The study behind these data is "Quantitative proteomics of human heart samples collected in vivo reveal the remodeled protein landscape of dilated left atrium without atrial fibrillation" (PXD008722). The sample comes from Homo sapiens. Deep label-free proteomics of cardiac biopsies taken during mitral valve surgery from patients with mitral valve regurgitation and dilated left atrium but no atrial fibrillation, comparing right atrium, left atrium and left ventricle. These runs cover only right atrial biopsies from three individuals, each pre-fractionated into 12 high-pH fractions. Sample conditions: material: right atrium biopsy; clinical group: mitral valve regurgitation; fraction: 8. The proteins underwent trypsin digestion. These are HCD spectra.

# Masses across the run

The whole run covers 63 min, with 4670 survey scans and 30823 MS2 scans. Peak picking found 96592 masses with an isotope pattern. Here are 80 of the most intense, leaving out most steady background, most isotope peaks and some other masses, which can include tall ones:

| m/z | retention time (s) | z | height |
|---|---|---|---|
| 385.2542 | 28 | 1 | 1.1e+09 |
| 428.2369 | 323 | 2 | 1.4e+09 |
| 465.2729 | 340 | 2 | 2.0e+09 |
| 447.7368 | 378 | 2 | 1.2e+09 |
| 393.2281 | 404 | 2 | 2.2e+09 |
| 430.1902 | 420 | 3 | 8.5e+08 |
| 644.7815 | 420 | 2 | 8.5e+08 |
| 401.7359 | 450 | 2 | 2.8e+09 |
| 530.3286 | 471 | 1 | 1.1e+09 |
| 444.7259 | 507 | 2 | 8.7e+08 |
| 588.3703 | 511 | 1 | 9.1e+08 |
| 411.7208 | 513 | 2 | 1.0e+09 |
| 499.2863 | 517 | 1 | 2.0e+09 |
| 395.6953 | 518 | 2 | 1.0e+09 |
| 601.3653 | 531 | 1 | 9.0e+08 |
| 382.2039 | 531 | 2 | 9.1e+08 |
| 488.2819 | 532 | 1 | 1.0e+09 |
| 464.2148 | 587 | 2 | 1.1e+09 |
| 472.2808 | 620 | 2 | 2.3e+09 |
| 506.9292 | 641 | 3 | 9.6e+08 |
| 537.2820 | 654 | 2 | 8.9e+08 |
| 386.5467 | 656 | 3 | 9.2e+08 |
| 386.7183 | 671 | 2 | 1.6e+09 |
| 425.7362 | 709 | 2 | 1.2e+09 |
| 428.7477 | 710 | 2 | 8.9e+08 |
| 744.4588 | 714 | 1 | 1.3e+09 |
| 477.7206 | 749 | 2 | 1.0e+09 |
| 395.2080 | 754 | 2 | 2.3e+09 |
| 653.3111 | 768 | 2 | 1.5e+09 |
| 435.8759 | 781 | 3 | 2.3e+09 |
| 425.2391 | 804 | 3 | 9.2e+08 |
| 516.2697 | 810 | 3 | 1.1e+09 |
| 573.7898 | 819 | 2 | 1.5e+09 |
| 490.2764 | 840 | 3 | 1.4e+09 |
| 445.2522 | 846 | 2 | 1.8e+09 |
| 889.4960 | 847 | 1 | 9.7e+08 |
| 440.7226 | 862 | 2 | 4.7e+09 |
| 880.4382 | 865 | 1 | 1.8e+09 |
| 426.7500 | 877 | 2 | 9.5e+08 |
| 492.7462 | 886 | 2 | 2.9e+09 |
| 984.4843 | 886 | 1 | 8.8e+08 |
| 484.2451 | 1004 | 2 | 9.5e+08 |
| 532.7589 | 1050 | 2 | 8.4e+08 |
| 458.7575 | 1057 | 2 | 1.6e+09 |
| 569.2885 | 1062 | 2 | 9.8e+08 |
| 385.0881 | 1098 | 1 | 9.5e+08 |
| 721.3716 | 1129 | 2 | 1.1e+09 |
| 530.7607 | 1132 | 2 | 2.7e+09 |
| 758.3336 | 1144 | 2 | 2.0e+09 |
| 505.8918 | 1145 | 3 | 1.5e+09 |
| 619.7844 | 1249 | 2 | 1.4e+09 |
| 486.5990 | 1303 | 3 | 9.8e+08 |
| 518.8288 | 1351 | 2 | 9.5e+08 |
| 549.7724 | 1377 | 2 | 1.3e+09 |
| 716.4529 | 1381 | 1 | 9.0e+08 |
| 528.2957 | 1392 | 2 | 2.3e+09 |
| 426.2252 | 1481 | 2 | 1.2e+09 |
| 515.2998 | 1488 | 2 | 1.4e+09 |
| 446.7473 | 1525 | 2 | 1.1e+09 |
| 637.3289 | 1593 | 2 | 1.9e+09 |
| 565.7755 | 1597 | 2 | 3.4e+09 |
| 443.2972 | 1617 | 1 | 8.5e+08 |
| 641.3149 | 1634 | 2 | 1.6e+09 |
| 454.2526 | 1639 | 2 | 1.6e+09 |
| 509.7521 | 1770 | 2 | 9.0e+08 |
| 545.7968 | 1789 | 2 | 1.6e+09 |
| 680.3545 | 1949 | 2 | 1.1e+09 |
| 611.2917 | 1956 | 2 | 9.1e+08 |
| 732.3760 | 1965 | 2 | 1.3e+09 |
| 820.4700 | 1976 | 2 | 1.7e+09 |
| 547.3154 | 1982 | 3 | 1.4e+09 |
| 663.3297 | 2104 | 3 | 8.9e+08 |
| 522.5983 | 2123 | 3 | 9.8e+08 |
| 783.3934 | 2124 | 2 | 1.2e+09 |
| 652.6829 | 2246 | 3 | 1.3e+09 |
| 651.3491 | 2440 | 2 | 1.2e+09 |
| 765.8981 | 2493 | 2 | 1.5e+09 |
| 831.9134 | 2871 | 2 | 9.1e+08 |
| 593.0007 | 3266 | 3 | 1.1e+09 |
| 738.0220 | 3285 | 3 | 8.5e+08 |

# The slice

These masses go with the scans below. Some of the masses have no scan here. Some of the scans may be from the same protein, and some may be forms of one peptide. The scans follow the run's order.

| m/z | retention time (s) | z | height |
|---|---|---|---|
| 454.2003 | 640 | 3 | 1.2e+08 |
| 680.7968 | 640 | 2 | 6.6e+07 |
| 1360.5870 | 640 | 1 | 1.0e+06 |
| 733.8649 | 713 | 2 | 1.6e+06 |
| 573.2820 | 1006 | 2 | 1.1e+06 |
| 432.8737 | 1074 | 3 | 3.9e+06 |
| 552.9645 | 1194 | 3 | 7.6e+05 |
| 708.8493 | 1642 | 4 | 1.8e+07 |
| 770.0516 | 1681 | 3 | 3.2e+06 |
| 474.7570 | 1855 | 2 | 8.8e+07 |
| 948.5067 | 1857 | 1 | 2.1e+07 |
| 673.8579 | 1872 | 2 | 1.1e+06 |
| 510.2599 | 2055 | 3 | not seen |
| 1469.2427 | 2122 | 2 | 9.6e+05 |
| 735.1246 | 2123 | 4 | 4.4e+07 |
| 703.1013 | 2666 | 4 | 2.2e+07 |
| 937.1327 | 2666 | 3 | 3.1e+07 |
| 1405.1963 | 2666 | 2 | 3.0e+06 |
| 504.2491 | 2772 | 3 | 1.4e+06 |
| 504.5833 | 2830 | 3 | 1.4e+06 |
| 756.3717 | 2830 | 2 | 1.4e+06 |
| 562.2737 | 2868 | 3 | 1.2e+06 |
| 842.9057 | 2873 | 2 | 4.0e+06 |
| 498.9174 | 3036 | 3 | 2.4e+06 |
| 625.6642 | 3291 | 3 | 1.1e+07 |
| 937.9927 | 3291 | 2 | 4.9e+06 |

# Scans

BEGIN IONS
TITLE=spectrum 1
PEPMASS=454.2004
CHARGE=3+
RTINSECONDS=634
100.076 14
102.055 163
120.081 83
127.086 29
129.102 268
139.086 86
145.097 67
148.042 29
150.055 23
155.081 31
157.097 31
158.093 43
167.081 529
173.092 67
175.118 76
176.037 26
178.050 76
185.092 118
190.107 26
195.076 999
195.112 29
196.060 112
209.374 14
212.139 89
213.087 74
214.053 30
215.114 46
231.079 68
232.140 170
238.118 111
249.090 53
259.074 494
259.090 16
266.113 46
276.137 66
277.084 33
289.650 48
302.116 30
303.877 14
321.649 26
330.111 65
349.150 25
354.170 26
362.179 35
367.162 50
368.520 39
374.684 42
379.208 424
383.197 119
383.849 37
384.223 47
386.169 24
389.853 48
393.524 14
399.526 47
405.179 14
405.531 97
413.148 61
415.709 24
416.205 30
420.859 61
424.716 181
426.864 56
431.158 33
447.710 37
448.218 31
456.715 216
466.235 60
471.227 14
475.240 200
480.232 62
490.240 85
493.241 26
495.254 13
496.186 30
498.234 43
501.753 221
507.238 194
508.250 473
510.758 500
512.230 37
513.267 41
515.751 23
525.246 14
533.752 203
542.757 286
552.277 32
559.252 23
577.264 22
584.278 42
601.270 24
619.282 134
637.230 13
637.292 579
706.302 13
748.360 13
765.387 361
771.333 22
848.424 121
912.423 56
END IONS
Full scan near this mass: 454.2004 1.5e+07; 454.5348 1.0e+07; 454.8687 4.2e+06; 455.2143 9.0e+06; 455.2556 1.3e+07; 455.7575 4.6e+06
Ions assigned: a1 = 102.055, immonium F = 120.081, int. AT-28 = 145.097, int. AT-18 = 155.081, y1-17 = 158.093, int. AT = 173.092, y1 = 175.118, y3^2+ = 190.107, b2-64 = 213.087, y2-17 = 215.114, y2 = 232.140, a2 = 249.090, b2-18 = 259.074, int. EE = 259.090, int. M(+15.99)K = 276.137, b2 = 277.084, b3-18 = 330.111, y3-17 = 362.179, y6-17^2+ = 374.684, y3 = 379.208, y6^2+ = 383.197, int. M(+15.99)KE = 405.179, y7-64^2+ = 424.716, b4-18 = 431.158, y7-18^2+ = 447.710, int. ATM(+15.99)K = 448.218, y7^2+ = 456.715, y8-64^2+ = 475.240, y4-18 = 490.240, y8-18^2+ = 498.234, y8^2+ = 507.238, y4 = 508.250, y9-64^2+ = 510.758, y9-18^2+ = 533.752, y9^2+ = 542.757, y5-18 = 619.282, y5 = 637.292, y6-17 = 748.360, y6 = 765.387, y7-64 = 848.424, y7 = 912.423
Best hit: EM(+15.99)ATM(+15.99)KEEFGR, 99%

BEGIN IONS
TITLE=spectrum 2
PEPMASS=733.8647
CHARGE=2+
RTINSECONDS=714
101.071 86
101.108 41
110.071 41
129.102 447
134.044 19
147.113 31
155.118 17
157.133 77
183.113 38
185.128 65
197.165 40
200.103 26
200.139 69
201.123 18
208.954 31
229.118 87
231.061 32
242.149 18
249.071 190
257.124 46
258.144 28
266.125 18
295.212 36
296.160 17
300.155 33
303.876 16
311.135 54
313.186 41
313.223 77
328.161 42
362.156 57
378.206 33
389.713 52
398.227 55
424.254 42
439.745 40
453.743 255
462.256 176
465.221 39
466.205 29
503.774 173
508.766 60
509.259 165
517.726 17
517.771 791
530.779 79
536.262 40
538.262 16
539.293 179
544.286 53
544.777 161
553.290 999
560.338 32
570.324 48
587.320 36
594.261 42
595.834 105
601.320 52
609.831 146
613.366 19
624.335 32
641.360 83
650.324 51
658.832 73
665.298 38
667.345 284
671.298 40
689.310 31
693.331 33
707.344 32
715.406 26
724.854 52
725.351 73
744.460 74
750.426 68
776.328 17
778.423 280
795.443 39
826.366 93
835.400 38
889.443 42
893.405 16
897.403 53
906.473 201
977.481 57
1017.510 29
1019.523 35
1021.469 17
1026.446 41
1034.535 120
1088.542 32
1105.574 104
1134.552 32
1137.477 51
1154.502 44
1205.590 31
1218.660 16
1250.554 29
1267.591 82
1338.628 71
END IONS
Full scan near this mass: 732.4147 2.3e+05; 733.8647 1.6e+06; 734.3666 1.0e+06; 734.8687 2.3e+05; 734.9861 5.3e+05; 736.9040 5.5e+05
Ions assigned: immonium Q = 101.071, a1 = 101.108, immonium H = 110.071, y1 = 134.044, int. AL-28 = 157.133, b2-17 = 183.113, int. AL = 185.128, int. QA = 200.103, b2 = 200.139, int. LD-28 = 201.123, int. LD = 229.118, y2-18 = 231.061, int. LQ = 242.149, y2 = 249.071, int. QQ = 257.124, int. HQ = 266.125, b3-18 = 295.212, int. ALD = 300.155, int. ALQ = 313.186, b3 = 313.223, int. QQA = 328.161, y3 = 362.156, b7^2+ = 389.713, b4-17 = 424.254, b8^2+ = 453.743, int. AHQQ = 465.221, int. QEAH = 466.205, b9-18^2+ = 508.766, b9-17^2+ = 509.259, b9^2+ = 517.771, b10-18^2+ = 544.286, b10-17^2+ = 544.777, b10^2+ = 553.290, b5 = 570.324, b11-17^2+ = 601.320, b11^2+ = 609.831, a6 = 613.366, b6-17 = 624.335, b6 = 641.360, b12-17^2+ = 658.832, b12^2+ = 667.345, y6-18 = 671.298, y6 = 689.310, precursor-18^2+ = 724.854, precursor-17^2+ = 725.351, a7 = 750.426, b7 = 778.423, y7 = 826.366, b8-17 = 889.443, y8 = 897.403, b8 = 906.473, b9-17 = 1017.510, y9 = 1026.446, b9 = 1034.535, b10-17 = 1088.542, b10 = 1105.574, y10-17 = 1137.477, y10 = 1154.502, b11 = 1218.660, y11-17 = 1250.554, y11 = 1267.591, y12 = 1338.628
Best hit: KALQEAHQQALDD, 99%

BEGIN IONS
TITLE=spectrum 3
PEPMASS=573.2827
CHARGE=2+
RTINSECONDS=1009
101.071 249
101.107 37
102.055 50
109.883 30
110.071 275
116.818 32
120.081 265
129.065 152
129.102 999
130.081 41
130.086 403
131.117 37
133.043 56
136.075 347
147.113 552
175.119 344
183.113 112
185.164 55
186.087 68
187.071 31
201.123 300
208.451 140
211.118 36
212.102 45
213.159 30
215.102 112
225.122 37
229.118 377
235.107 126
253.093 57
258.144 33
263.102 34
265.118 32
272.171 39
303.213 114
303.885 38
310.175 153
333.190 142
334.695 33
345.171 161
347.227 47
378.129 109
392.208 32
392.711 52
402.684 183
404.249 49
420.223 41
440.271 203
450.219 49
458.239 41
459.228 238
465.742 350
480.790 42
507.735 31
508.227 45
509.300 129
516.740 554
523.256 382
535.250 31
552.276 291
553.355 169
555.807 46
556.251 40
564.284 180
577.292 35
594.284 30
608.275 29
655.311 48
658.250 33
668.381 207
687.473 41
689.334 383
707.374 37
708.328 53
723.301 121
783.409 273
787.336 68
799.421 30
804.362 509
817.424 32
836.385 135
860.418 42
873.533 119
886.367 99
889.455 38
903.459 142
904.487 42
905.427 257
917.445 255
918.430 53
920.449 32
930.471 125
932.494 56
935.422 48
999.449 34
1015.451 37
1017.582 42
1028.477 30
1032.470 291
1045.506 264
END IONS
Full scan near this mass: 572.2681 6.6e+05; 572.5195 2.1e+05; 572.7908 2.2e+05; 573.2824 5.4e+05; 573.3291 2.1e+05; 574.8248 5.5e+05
Ions assigned: immonium Q = 101.071, immonium K = 101.107, immonium H = 110.071, y1-18 = 129.102, y1-17 = 130.086, immonium Y = 136.075, y1 = 147.113, a2 = 201.123, b2 = 229.118, int. DH = 253.093, y2 = 310.175, y5^2+ = 345.171, y6^2+ = 402.684, y3-18 = 420.223, y7-18^2+ = 450.219, y7^2+ = 459.228, y8-18^2+ = 507.735, y8-17^2+ = 508.227, y8^2+ = 516.740, y4-17 = 535.250, y4 = 552.276, b5 = 594.284, y5 = 689.334, b6 = 708.328, y6-17 = 787.336, y6 = 804.362, b7 = 836.385, y7 = 917.445, b8 = 999.449, y8-17 = 1015.451, y8 = 1032.470
Best hit: LDIDHNQYK, 99%

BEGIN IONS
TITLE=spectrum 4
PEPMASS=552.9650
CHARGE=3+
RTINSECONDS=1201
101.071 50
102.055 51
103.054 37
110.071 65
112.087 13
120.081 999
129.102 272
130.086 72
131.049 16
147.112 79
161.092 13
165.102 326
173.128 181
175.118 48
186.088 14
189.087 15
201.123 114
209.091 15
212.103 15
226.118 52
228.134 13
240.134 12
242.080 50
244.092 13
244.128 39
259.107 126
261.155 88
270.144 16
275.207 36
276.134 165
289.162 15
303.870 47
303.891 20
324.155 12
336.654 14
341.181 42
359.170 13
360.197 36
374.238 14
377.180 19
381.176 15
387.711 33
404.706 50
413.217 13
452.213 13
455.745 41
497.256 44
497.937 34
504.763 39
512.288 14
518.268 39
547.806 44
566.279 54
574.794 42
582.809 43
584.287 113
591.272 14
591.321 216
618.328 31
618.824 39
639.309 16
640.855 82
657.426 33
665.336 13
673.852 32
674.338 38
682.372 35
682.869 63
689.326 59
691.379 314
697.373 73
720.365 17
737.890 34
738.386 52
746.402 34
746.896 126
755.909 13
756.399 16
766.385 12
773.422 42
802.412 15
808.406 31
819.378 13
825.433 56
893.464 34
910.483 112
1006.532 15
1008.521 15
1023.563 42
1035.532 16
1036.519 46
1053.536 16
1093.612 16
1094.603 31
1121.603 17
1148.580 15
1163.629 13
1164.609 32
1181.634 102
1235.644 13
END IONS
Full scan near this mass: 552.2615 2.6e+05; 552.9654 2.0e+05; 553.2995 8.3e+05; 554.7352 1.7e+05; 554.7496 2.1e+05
Ions assigned: immonium Q = 101.071, immonium E = 102.055, immonium H = 110.071, immonium R-17 = 112.087, immonium F = 120.081, y1-18 = 129.102, y1-17 = 130.086, y1 = 147.112, int. TV-28 = 173.128, int. TV = 201.123, int. NL = 228.134, int. EN = 244.092, y2-17 = 244.128, b2-17 = 259.107, y2 = 261.155, b2 = 276.134, b3-18 = 359.170, y3 = 374.238, b3 = 377.180, y7^2+ = 455.745, y8^2+ = 512.288, y9^2+ = 547.806, y10-17^2+ = 582.809, y10^2+ = 591.321, y11^2+ = 640.855, y12-18^2+ = 682.372, y12-17^2+ = 682.869, y12^2+ = 691.379, y13-18^2+ = 746.402, y6-17 = 756.399, y6 = 773.422, y7-17 = 893.464, y7 = 910.483, y8-17 = 1006.532, y8 = 1023.563, y9 = 1094.603, y10-18 = 1163.629, y10-17 = 1164.609, y10 = 1181.634
Best hit: FQTVSALHRENLNK, 99%

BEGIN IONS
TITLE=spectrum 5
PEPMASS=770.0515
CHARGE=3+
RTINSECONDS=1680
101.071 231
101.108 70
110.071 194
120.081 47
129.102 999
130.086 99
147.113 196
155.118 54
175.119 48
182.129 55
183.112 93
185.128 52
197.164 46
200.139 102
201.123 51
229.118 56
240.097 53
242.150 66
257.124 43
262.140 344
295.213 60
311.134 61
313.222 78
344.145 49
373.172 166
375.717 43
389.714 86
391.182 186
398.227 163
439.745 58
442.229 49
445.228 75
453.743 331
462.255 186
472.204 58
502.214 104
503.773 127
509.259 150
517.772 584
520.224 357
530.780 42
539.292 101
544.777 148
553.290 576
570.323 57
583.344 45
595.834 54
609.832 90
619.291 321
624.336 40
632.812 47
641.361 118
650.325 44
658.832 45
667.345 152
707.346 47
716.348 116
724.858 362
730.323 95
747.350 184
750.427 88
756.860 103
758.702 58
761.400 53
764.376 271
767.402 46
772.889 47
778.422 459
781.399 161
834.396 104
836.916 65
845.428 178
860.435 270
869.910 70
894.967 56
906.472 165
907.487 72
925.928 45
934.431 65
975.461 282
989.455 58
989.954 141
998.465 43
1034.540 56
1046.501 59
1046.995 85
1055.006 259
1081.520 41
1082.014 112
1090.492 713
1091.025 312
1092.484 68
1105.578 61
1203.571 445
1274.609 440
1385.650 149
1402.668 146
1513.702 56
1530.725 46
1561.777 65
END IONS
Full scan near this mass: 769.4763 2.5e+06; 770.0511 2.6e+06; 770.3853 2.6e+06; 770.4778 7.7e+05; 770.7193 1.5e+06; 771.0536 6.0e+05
Relative to scan 2, this peptide measures about 841.42 Da heavier. The peaks in common include scan 2's b8, b8^2+, b9, b9^2+, b10, b10^2+, b11^2+ and b12^2+. Moved by the same mass: scan 2's y1 to 975.461 (y8 here), y2 to 1090.492 (y9 here), y3 to 1203.571 (y10 here), y6 to 1530.725 (y13 here).
Ions assigned: immonium Q = 101.071, a1 = 101.108, immonium H = 110.071, y1-18 = 129.102, y1-17 = 130.086, y1 = 147.113, b2-18 = 182.129, b2-17 = 183.112, int. AL = 185.128, b2 = 200.139, int. LD-28 = 201.123, int. LD = 229.118, int. LQ = 242.150, int. QQ = 257.124, y2 = 262.140, b3-18 = 295.213, b3 = 313.222, int. LDD = 344.145, y3-18 = 373.172, b7^2+ = 389.714, y3 = 391.182, int. ALQE = 442.229, b8-17^2+ = 445.228, b8^2+ = 453.743, int. DDLQ = 472.204, y4-18 = 502.214, b9-17^2+ = 509.259, b9^2+ = 517.772, y4 = 520.224, b10-17^2+ = 544.777, b10^2+ = 553.290, b5 = 570.323, b11^2+ = 609.832, y5 = 619.291, b6-17 = 624.336, b6 = 641.361, b12-17^2+ = 658.832, b12^2+ = 667.345, b13-17^2+ = 716.348, b13^2+ = 724.858, y6-17 = 730.323, y6 = 747.350, a7 = 750.427, y13-18^2+ = 756.860, b7-17 = 761.400, precursor-17^3+ = 764.376, b14-17^2+ = 772.889, b7 = 778.422, b14^2+ = 781.399, y14^2+ = 834.396, b15-17^2+ = 836.916, b15^2+ = 845.428, y7 = 860.435, y15^2+ = 869.910, b16^2+ = 894.967, b8 = 906.472, y16-17^2+ = 925.928, y16^2+ = 934.431, y8 = 975.461, y17-18^2+ = 989.455, y17-17^2+ = 989.954, y17^2+ = 998.465, b9 = 1034.540, y18-17^2+ = 1046.501, y18-17^2+ isotope = 1046.995, y18^2+ = 1055.006, b19^2+ = 1081.520, y19-17^2+ = 1082.014, y9 = 1090.492, b10 = 1105.578, y10 = 1203.571, y11 = 1274.609, y12-17 = 1385.650, y12 = 1402.668, y13-17 = 1513.702, y13 = 1530.725
Best hit: KALQEAHQQALDDLQVEEDK, 99%

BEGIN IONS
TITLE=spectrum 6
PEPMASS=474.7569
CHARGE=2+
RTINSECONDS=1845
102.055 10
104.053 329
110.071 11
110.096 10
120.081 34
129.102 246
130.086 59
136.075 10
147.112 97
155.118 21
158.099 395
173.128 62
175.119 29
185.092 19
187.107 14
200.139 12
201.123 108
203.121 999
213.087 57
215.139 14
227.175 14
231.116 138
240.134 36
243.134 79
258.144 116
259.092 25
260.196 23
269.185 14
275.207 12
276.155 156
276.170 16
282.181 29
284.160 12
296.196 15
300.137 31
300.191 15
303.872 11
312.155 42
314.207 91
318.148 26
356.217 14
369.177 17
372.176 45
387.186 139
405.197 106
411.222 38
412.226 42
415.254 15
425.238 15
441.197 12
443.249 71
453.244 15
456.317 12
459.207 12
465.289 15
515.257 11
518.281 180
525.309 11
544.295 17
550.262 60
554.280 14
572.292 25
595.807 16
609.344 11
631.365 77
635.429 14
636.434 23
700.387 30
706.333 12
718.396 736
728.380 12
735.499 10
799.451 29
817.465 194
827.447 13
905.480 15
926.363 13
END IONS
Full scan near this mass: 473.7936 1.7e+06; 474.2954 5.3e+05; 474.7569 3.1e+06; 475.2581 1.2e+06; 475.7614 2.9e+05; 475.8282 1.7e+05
Ions assigned: immonium E = 102.055, immonium M = 104.053, y1-18 = 129.102, y1-17 = 130.086, y1 = 147.112, int. SL-28 = 173.128, int. VS = 187.107, int. SL = 201.123, a2 = 203.121, int. LQ(+0.98)-28 = 215.139, int. LL = 227.175, b2 = 231.116, int. LQ(+0.98) = 243.134, y2-18 = 258.144, int. Q(+0.98)E = 259.092, y2 = 276.155, int. VSL-18 = 282.181, int. SLL-18 = 296.196, b3-18 = 300.137, int. VSL = 300.191, int. SLL = 314.207, b3 = 318.148, int. LLQ(+0.98) = 356.217, int. LQ(+0.98)E = 372.176, y3-18 = 387.186, y3 = 405.197, int. SLLQ(+0.98) = 443.249, y4 = 518.281, y5 = 631.365, y6-18 = 700.387, y6 = 718.396, y7-18 = 799.451, y7 = 817.465
Best hit: MVSLLQ(+0.98)EK, 99%

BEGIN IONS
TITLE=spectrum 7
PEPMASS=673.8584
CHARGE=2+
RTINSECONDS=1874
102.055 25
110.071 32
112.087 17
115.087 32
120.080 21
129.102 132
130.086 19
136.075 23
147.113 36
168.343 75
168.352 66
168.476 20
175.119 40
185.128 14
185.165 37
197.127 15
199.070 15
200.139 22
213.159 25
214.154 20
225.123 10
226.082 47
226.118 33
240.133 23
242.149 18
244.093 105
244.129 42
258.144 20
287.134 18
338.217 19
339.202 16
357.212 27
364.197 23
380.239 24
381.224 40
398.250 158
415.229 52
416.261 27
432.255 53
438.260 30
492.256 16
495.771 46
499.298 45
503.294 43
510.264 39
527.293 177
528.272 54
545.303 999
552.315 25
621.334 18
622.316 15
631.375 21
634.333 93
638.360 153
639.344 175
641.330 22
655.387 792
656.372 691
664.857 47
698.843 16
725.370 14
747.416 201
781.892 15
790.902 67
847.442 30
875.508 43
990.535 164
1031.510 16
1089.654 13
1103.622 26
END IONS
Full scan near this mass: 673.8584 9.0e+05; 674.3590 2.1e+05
Ions assigned: a1 = 102.055, immonium R-17 = 112.087, y1 = 175.119, b2-18 = 226.082, b2 = 244.093, y7^2+ = 438.260, y8^2+ = 495.771, y4 = 503.294, y9^2+ = 552.315, y5 = 634.333, precursor-18^2+ = 664.857, y6 = 747.416, y7 = 875.508, y8 = 990.535, y9 = 1103.622
Best hit: ENLN(+0.98)KLMTNLR, 99%

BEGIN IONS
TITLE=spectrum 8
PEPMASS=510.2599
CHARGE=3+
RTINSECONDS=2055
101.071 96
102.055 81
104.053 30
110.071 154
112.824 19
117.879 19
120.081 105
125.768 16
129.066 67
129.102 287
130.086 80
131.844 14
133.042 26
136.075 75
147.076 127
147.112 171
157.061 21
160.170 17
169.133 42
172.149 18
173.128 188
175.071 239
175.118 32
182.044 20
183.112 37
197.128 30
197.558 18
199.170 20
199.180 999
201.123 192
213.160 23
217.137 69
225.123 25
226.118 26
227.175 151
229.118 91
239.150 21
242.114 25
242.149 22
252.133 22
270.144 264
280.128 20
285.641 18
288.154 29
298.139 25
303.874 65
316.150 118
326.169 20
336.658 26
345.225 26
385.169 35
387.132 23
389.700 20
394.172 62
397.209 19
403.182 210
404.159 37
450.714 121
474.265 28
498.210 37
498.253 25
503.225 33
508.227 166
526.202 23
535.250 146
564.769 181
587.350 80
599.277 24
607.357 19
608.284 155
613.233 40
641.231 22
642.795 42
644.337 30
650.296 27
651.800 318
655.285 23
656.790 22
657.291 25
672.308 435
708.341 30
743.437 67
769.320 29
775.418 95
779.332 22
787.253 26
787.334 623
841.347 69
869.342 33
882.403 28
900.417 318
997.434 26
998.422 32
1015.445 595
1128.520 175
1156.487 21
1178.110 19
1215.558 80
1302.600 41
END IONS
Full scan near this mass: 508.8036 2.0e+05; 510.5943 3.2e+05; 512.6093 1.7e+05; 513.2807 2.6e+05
Ions assigned: immonium Q = 101.071, immonium H = 110.071, y1-18 = 129.102, y1-17 = 130.086, immonium Y = 136.075, y2-17^2+ = 147.076, y1 = 147.112, int. SS-18 = 157.061, int. LS-28 = 173.128, int. SS = 175.071, int. LS-18 = 183.112, a2 = 199.180, int. LS = 201.123, b2 = 227.175, int. LD = 229.118, int. LSS-18 = 270.144, int. LSS = 288.154, int. SLD-18 = 298.139, int. SLD = 316.150, y5^2+ = 336.658, y6-18^2+ = 385.169, y6^2+ = 394.172, int. SSLD = 403.182, y7^2+ = 450.714, y8^2+ = 508.227, int. HN(-17.03)QY = 526.202, y4 = 535.250, y9^2+ = 564.769, y10-18^2+ = 599.277, y10^2+ = 608.284, y11-18^2+ = 642.795, y11^2+ = 651.800, y5-17 = 655.285, y5 = 672.308, y12^2+ = 708.341, y6-18 = 769.320, y6 = 787.334, y7-18 = 882.403, y7 = 900.417, y8-18 = 997.434, y8-17 = 998.422, y8 = 1015.445, y9 = 1128.520, y10 = 1215.558, y11 = 1302.600
Best hit: LLSSLDIDHN(-17.03)QYK, 50% or LLSSLDIDHNQ(-17.03)YK, 25%

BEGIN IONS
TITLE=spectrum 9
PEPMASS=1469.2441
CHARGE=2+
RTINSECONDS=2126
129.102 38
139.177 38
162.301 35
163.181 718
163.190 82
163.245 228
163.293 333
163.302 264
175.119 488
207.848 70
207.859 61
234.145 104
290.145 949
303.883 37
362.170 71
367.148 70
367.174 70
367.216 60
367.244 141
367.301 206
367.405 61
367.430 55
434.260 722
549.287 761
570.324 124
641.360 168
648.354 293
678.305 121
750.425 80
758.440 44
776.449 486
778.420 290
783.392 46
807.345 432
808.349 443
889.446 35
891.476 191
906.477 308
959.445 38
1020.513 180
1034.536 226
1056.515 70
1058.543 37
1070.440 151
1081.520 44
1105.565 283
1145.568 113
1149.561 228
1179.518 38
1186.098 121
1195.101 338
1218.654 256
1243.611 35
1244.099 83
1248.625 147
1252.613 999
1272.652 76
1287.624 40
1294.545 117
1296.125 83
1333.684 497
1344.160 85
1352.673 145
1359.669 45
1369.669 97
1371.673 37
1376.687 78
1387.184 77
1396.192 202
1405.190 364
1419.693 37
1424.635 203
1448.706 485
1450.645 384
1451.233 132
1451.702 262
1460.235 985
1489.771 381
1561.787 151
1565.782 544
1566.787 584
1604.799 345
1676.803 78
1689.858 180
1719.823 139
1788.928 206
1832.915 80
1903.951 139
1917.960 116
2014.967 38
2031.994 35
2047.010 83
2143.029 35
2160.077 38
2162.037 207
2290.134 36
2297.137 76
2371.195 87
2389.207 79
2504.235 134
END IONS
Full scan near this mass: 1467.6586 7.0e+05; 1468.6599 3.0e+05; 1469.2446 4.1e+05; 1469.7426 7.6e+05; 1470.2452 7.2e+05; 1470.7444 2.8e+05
Relative to scan 5, this peptide measures about 629.34 Da heavier. The peaks in common include that scan's b5, b6, b7, b8, b9, b10 and b19^2+. Moved by the same mass: scan 5's y1 to 776.449 (y7 here), y2 to 891.476 (y8 here), y3 to 1020.513 (y9 here), y4 to 1149.561 (y10 here), y5 to 1248.625 (y11 here).
Ions assigned: y1-18 = 129.102, y2 = 234.145, y4 = 434.260, y5 = 549.287, b5 = 570.324, b6 = 641.360, y6 = 648.354, a7 = 750.425, y7-18 = 758.440, y7 = 776.449, b7 = 778.420, b8-17 = 889.446, y8 = 891.476, b8 = 906.477, y9 = 1020.513, b9 = 1034.536, b19^2+ = 1081.520, b10 = 1105.565, b20^2+ = 1145.568, y10 = 1149.561, b21-18^2+ = 1186.098, b21^2+ = 1195.101, b11 = 1218.654, b22-18^2+ = 1243.611, b22-17^2+ = 1244.099, y11 = 1248.625, b22^2+ = 1252.613, b23-17^2+ = 1287.624, b23^2+ = 1296.125, b12 = 1333.684, b24-17^2+ = 1344.160, b24^2+ = 1352.673, y12-17 = 1359.669, y24^2+ = 1369.669, y12 = 1376.687, b25-18^2+ = 1387.184, b25^2+ = 1396.192, y25^2+ = 1405.190, b13 = 1448.706, precursor-18^2+ = 1460.235, y13 = 1489.771, b14 = 1561.787, y14 = 1604.799, b15 = 1689.858, y15 = 1719.823, b16 = 1788.928, y16 = 1832.915, y17 = 1903.951, b17 = 1917.960, y18-17 = 2014.967, y18 = 2031.994, b18 = 2047.010, y19-17 = 2143.029, y19 = 2160.077, b19 = 2162.037, b20 = 2290.134, y20 = 2297.137, b21-18 = 2371.195, b21 = 2389.207, b22 = 2504.235
Best hit: KALQEAHQQALDDLQVEEDKVN(+0.98)SLSK, 99%

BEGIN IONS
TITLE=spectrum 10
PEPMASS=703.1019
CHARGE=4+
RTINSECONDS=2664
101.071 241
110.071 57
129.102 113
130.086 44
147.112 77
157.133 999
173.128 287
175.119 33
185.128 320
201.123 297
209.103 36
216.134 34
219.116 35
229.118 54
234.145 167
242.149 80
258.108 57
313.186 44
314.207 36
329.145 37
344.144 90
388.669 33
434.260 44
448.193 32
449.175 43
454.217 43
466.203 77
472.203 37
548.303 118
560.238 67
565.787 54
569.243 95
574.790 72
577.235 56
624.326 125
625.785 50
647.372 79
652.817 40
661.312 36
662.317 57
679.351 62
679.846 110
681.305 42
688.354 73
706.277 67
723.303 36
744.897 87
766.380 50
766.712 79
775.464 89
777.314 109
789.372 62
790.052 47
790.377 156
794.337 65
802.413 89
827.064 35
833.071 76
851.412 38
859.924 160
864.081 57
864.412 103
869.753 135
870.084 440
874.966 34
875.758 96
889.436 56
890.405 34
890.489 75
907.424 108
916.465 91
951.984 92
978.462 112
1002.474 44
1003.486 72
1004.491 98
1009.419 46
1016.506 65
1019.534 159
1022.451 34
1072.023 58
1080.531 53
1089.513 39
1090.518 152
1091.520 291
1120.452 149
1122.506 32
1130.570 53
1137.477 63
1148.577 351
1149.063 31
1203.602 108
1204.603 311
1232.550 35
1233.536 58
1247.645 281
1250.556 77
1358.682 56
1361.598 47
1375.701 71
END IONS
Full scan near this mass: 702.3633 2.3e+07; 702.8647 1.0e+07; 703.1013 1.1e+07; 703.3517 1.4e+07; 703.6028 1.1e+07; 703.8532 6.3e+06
Ions assigned: immonium Q = 101.071, immonium H = 110.071, y1-18 = 129.102, y1-17 = 130.086, y1 = 147.112, a2 = 157.133, int. SL-28 = 173.128, b2 = 185.128, int. SL = 201.123, int. AH = 209.103, y2-18 = 216.134, int. LD = 229.118, y2 = 234.145, int. LQ = 242.149, int. QE = 258.108, b3 = 313.186, int. QEA = 329.145, int. LDD = 344.144, y4 = 434.260, b8^2+ = 454.217, int. QEAH = 466.203, int. DDLQ = 472.203, y5 = 548.303, y10-18^2+ = 565.787, y10^2+ = 574.790, y11^2+ = 624.326, y6 = 647.372, y12-18^2+ = 679.351, y12-17^2+ = 679.846, y12^2+ = 688.354, y13^2+ = 744.897, y20^3+ = 766.380, y20^3+ isotope = 766.712, y7 = 775.464, y21^3+ = 790.052, y14^2+ = 802.413, y22^3+ = 833.071, y15-17^2+ = 851.412, y15^2+ = 859.924, y23^3+ = 875.758, b8-17 = 890.405, y8 = 890.489, b8 = 907.424, y16^2+ = 916.465, y17^2+ = 951.984, b9 = 978.462, y18^2+ = 1016.506, y9 = 1019.534, y19-17^2+ = 1072.023, y19^2+ = 1080.531, y10-18 = 1130.570, y10 = 1148.577, y20^2+ = 1149.063, y11 = 1247.645, y12-17 = 1358.682, y12 = 1375.701
Best hit: ALQEAHQQ(+0.98)ALDDLQVEEDKVNSLSK, 85% or ALQEAHQ(+0.98)QALDDLQVEEDKVNSLSK, 15%

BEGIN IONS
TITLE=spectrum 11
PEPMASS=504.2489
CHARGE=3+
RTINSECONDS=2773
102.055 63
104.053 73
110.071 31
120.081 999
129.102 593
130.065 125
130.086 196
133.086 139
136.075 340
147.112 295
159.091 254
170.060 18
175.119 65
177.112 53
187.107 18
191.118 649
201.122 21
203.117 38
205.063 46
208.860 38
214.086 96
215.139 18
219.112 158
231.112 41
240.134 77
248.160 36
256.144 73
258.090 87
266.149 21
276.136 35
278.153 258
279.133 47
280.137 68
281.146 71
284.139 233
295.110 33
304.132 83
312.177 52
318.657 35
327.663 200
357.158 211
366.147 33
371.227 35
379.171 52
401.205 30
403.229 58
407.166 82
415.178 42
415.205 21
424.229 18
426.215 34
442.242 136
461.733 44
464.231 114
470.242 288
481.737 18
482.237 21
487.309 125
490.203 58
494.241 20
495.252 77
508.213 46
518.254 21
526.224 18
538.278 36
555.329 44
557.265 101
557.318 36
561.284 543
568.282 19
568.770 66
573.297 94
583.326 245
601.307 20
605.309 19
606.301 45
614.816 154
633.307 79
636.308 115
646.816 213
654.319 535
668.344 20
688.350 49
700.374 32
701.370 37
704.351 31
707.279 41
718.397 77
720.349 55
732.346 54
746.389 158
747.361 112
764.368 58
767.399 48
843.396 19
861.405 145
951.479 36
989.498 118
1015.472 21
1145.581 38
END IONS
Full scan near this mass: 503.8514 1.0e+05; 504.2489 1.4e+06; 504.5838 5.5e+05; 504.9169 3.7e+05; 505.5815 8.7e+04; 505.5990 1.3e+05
Ions assigned: immonium M = 104.053, immonium F = 120.081, y1-18 = 129.102, y1-17 = 130.086, y1 = 147.112, immonium W = 159.091, a2 = 191.118, int. M(+15.99)G = 205.063, b2 = 219.112, int. WP-28 = 256.144, y2 = 278.153, y4^2+ = 281.146, int. WP = 284.139, int. FM(+15.99) = 295.110, int. M(+15.99)GV = 304.132, b3 = 366.147, int. PWM = 415.178, y3 = 464.231, y7^2+ = 495.252, y4 = 561.284, y9^2+ = 573.297, y10-64^2+ = 614.816, b6-17 = 633.307, y10^2+ = 646.816, y11-64^2+ = 688.350, b7-64 = 700.374, y11^2+ = 720.349, y5 = 747.361, b7 = 764.368, y6 = 861.405, y7 = 989.498, y9 = 1145.581
Best hit: AFM(+15.99)GVKNWPWMK, 99%

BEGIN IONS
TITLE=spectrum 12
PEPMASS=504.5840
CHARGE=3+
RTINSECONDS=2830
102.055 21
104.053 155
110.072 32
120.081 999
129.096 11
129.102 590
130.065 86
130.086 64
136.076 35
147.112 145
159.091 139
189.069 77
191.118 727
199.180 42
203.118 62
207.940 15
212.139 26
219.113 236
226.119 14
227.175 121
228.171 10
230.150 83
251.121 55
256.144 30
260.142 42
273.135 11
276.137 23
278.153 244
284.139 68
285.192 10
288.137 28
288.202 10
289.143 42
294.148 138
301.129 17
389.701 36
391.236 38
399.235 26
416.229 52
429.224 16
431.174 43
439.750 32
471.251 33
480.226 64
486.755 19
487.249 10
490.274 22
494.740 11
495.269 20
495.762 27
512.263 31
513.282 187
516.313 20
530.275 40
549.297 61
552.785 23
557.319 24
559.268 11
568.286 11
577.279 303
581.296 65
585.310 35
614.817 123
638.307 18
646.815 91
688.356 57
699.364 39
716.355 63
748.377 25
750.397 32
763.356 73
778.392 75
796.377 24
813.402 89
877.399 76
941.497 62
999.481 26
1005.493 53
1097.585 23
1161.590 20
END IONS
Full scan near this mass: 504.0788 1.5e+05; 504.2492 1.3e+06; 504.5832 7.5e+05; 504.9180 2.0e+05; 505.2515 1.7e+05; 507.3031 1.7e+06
Ions assigned: immonium M = 104.053, immonium F = 120.081, y1-18 = 129.102, y1-17 = 130.086, y1 = 147.112, immonium W = 159.091, int. MG = 189.069, a2 = 191.118, b2 = 219.113, int. VK = 228.171, int. WP-28 = 256.144, y2-18 = 260.142, int. NW-28 = 273.135, y2 = 278.153, int. WP = 284.139, int. GVK = 285.192, int. MGV = 288.137, y4^2+ = 289.143, int. NW = 301.129, int. GVKN = 399.235, int. MGVK = 416.229, int. KNW = 429.224, int. PW(+15.99)M = 431.174, y3 = 480.226, y7-17^2+ = 494.740, y8^2+ = 552.785, y4-18 = 559.268, y4 = 577.279, y9^2+ = 581.296, y10-17^2+ = 638.307, y10^2+ = 646.815, b7 = 748.377, y5 = 763.356, y6 = 877.399, y7 = 1005.493, y9 = 1161.590
Best hit: AFMGVKNWPW(+15.99)MK at M+1, 50% or AFMGVKNWPWM(+15.99)K at M+1, 50%

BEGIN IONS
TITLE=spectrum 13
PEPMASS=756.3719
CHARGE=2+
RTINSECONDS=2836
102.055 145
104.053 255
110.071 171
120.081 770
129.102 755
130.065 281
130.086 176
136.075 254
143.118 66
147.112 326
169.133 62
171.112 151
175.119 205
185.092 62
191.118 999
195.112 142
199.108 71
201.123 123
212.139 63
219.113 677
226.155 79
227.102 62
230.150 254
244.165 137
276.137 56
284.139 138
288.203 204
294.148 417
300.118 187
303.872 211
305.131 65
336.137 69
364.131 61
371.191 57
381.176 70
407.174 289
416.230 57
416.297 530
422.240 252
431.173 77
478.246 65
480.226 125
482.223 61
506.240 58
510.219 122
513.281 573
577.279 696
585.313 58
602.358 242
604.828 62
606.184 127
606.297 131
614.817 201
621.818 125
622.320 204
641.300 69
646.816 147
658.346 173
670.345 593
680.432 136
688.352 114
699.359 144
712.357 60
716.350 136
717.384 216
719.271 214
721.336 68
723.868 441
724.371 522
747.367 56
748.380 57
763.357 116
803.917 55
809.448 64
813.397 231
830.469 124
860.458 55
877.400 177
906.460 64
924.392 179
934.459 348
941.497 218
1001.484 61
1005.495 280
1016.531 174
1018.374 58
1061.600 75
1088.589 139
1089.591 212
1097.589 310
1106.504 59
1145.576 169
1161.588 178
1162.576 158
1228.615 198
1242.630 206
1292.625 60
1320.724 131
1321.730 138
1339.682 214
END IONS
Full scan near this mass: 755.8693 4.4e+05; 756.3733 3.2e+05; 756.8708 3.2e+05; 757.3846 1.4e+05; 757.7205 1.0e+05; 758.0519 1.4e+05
Ions assigned: immonium M = 104.053, immonium F = 120.081, y1-18 = 129.102, y1-17 = 130.086, y1 = 147.112, a2 = 191.118, b2 = 219.113, y2-64 = 230.150, y2-18 = 276.137, y2 = 294.148, int. FMG = 336.137, b4 = 407.174, y3-64 = 416.230, int. PWM(+15.99) = 431.173, a5 = 478.246, y3 = 480.226, b5 = 506.240, y4-64 = 513.281, y4 = 577.279, y10-64^2+ = 614.817, y10^2+ = 646.816, y5-64 = 699.359, precursor-64^2+ = 723.868, precursor-64^2+ isotope = 724.371, b7 = 748.380, y5 = 763.357, y6-64 = 813.397, y6 = 877.400, a8 = 906.460, b8 = 934.459, y7-64 = 941.497, y7 = 1005.495, y9-64 = 1097.589, y9 = 1161.588, y10 = 1292.625
Best hit: AFMGVKNWPWM(+15.99)K at M+1, 99%

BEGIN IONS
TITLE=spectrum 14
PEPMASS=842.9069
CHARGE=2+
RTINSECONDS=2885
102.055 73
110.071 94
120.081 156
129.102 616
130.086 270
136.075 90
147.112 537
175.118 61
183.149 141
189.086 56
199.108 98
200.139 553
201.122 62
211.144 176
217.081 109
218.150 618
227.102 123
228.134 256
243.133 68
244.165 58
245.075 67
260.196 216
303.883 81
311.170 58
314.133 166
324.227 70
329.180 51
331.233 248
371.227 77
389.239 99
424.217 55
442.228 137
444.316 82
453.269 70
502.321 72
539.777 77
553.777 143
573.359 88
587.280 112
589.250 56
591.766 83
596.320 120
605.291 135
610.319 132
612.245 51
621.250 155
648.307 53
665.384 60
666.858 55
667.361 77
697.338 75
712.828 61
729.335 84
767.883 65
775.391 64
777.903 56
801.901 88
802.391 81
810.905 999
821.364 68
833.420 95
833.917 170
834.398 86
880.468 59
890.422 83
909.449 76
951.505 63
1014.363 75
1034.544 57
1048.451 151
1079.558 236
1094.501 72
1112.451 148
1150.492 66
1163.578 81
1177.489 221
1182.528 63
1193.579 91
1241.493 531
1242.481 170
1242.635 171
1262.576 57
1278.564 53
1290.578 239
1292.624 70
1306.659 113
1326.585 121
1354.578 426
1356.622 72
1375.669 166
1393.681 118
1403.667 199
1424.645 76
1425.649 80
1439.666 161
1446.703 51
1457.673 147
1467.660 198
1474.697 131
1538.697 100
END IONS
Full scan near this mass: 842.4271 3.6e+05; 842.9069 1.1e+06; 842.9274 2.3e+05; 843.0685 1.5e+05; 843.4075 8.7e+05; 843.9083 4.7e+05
Ions assigned: immonium E = 102.055, y1-18 = 129.102, y1-17 = 130.086, y1 = 147.112, a2 = 200.139, y2-17 = 201.122, y2 = 218.150, b2 = 228.134, b3-18 = 311.170, b3 = 329.180, y3 = 331.233, y4 = 444.316, y5 = 573.359, y11-18^2+ = 605.291, y13-64^2+ = 697.338, y13^2+ = 729.335, precursor-64^2+ = 810.905, precursor-17^2+ = 834.398, y8 = 880.468, y9 = 951.505, y10-64 = 1034.544, b10-64 = 1048.451, b10 = 1112.451, b11-64 = 1177.489, b11 = 1241.493, b12-64 = 1290.578, y12-64 = 1292.624, a12 = 1326.585, b12 = 1354.578, y12 = 1356.622, y13-64 = 1393.681, b13-64 = 1403.667, y13-18 = 1439.666, y13 = 1457.673, b13 = 1467.660, b14-64 = 1474.697, b14 = 1538.697
Best hit: NLTEEM(+15.99)AGLDEIIAK, carrying a sodium ion in place of a proton (+21.982 Da) at an undetermined site, 90%

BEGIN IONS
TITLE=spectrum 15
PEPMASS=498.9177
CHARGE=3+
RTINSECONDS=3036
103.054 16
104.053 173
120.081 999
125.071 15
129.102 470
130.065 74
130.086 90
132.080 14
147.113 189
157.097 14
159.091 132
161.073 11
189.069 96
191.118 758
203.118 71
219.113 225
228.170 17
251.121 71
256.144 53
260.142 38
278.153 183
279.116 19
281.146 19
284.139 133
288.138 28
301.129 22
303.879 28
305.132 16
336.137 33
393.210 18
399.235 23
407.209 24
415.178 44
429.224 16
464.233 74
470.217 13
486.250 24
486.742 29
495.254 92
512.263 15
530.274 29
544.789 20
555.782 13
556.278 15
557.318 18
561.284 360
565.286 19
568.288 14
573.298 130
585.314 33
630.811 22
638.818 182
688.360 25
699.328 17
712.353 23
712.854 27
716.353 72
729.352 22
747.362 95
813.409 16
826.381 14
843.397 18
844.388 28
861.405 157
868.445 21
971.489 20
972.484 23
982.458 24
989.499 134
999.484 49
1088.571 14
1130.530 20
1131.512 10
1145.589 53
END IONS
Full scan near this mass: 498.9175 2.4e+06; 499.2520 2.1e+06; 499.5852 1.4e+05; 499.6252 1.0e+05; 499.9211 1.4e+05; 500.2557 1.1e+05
Compared with scan 11, this peptide measures about 15.99 Da lighter. Shared peaks include that scan's y4, y4^2+, y5, y6, y7, y7^2+, y9 and y9^2+. Shifted by that mass, divided by the ion's charge: that scan's y10^2+ to 638.818, y11^2+ to 712.353.
Ions assigned: immonium M = 104.053, immonium F = 120.081, y1-18 = 129.102, y1-17 = 130.086, y1 = 147.113, int. GV = 157.097, immonium W = 159.091, int. MG-28 = 161.073, int. MG = 189.069, a2 = 191.118, b2 = 219.113, int. VK = 228.170, int. FM-28 = 251.121, int. WP-28 = 256.144, y2-18 = 260.142, y2 = 278.153, int. FM = 279.116, y4^2+ = 281.146, int. WP = 284.139, int. MGV = 288.138, int. NW = 301.129, int. FMG = 336.137, int. GVKN = 399.235, int. PWM = 415.178, int. KNW = 429.224, y3 = 464.233, int. WPW = 470.217, y7-17^2+ = 486.742, y7^2+ = 495.254, y8^2+ = 544.789, y4 = 561.284, y9^2+ = 573.298, y10^2+ = 638.818, y11^2+ = 712.353, y11^2+ isotope = 712.854, y5 = 747.362, y6 = 861.405, y7 = 989.499, y8 = 1088.571, y9 = 1145.589
Best hit: AFMGVKNWPWMK, 99%

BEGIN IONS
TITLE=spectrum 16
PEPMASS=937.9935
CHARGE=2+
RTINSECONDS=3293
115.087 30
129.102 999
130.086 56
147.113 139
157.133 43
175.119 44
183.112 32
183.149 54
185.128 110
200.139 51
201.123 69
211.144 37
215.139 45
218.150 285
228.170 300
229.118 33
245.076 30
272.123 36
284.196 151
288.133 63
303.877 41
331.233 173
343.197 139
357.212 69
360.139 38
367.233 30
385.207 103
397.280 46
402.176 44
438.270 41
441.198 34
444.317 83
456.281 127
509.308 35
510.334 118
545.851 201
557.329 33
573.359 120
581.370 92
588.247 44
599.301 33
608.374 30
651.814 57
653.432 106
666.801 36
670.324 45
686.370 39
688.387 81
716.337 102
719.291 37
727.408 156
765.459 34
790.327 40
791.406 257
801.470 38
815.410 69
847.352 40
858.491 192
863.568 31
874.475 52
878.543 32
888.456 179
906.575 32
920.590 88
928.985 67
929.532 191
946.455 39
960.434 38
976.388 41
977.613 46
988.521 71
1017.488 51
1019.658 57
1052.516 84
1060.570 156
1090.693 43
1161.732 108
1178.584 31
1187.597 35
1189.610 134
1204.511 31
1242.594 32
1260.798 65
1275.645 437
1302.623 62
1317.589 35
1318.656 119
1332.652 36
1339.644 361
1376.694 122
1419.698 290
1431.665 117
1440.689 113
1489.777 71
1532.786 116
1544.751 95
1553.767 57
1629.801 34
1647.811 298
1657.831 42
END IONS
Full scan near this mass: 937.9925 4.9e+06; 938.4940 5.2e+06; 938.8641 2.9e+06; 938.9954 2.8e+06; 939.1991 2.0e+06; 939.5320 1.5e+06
Against scan 14, this peptide measures about 190.17 Da heavier. Shared peaks include that scan's y1, y2, y3, y4 and y5. Moved by the same mass: scan 14's b10 to 1302.623 (b12 here), b11 to 1431.665 (b13 here), b12 to 1544.751 (b14 here), b13 to 1657.831 (b15 here), y13 to 1647.811 (y15 here).
Ions assigned: y1-18 = 129.102, y1-17 = 130.086, y1 = 147.113, int. IA-28 = 157.133, int. IA = 185.128, y2-18 = 200.139, y2-17 = 201.123, b2-17 = 211.144, int. LT = 215.139, y2 = 218.150, b2 = 228.170, int. N(+0.98)L = 229.118, int. DE = 245.076, y3 = 331.233, b3 = 343.197, int. KN(+0.98)L = 357.212, int. TEE = 360.139, b4-18 = 438.270, y4 = 444.317, b4 = 456.281, b5 = 557.329, y5 = 573.359, b12^2+ = 651.814, b6 = 686.370, y6 = 688.387, b13^2+ = 716.337, y7 = 801.470, b7 = 815.410, y8 = 858.491, y16^2+ = 888.456, precursor-18^2+ = 928.985, y9 = 929.532, b8 = 946.455, b9 = 1017.488, y10 = 1060.570, b11 = 1187.597, y11 = 1189.610, b12 = 1302.623, y12 = 1318.656, y13 = 1419.698, b13 = 1431.665, y14 = 1532.786, b14 = 1544.751, y15-18 = 1629.801, y15 = 1647.811, b15 = 1657.831
Best hit: VKN(+0.98)LTEEMAGLDEIIAK, 99%

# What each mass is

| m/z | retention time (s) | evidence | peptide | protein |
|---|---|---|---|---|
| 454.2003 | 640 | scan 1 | EM(+15.99)ATM(+15.99)KEEFGR | MYH6 |
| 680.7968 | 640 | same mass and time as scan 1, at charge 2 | EM(+15.99)ATM(+15.99)KEEFGR | MYH6 |
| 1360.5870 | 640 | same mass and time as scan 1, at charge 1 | EM(+15.99)ATM(+15.99)KEEFGR | MYH6 |
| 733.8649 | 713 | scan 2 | KALQEAHQQALDD | MYH6 (or a close relative) |
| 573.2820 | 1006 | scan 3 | LDIDHNQYK | MYH6 (or a close relative) |
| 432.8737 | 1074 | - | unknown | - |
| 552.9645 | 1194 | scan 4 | FQTVSALHRENLNK | MYH6 (or a close relative) |
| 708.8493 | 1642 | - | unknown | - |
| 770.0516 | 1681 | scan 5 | KALQEAHQQALDDLQVEEDK | MYH6 |
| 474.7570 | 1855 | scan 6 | MVSLLQ(+0.98)EK | MYH6 (or a close relative) |
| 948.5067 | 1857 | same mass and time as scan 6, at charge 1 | MVSLLQ(+0.98)EK | MYH6 (or a close relative) |
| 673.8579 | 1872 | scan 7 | ENLN(+0.98)KLMTNLR | MYH6 (or a close relative) |
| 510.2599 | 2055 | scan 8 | LLSSLDIDHN(-17.03)QYK (uncertain) | MYH6 (or a close relative), if the peptide is right |
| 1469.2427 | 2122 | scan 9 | KALQEAHQQALDDLQVEEDKVN(+0.98)SLSK | MYH6 |
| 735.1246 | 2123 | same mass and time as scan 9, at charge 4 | KALQEAHQQALDDLQVEEDKVN(+0.98)SLSK | MYH6 |
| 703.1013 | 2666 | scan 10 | ALQEAHQQ(+0.98)ALDDLQVEEDKVNSLSK (site uncertain) | MYH6 |
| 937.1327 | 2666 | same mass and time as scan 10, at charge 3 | ALQEAHQQ(+0.98)ALDDLQVEEDKVNSLSK (site uncertain) | MYH6 |
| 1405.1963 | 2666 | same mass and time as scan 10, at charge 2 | ALQEAHQQ(+0.98)ALDDLQVEEDKVNSLSK (site uncertain) | MYH6 |
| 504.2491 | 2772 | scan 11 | AFM(+15.99)GVKNWPWMK | MYH6 (or a close relative) |
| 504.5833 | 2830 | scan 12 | AFMGVKNWPW(+15.99)MK at M+1 (site uncertain) | MYH6 (or a close relative) |
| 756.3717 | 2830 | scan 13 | AFMGVKNWPWM(+15.99)K at M+1 | MYH6 (or a close relative) |
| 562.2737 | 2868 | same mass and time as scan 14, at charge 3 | NLTEEM(+15.99)AGLDEIIAK plus a sodium ion in place of a proton (+21.982 Da), site not determined | MYH6 (or a close relative) |
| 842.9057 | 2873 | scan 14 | NLTEEM(+15.99)AGLDEIIAK with a sodium ion in place of a proton (+21.982 Da) (unlocalised) | MYH6 (or a close relative) |
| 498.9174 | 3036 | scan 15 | AFMGVKNWPWMK | MYH6 (or a close relative) |
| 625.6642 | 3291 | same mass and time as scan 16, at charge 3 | VKN(+0.98)LTEEMAGLDEIIAK | MYH6 (or a close relative) |
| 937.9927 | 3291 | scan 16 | VKN(+0.98)LTEEMAGLDEIIAK | MYH6 (or a close relative) |

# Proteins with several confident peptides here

- Scans 1, 2, 3, 4, 5, 6, 7, 9, 10, 11, 12, 13, 14, 15 and 16: 12 peptides of Myosin-6 (MYH6, P13533). These scans cover residues 646-665, 751-759, 822-833, 850-860, 879-886, 977-993 and 999-1024 of its 1939 residues. 8 of the peptides could also come from a close relative. Scan 8 may belong here too.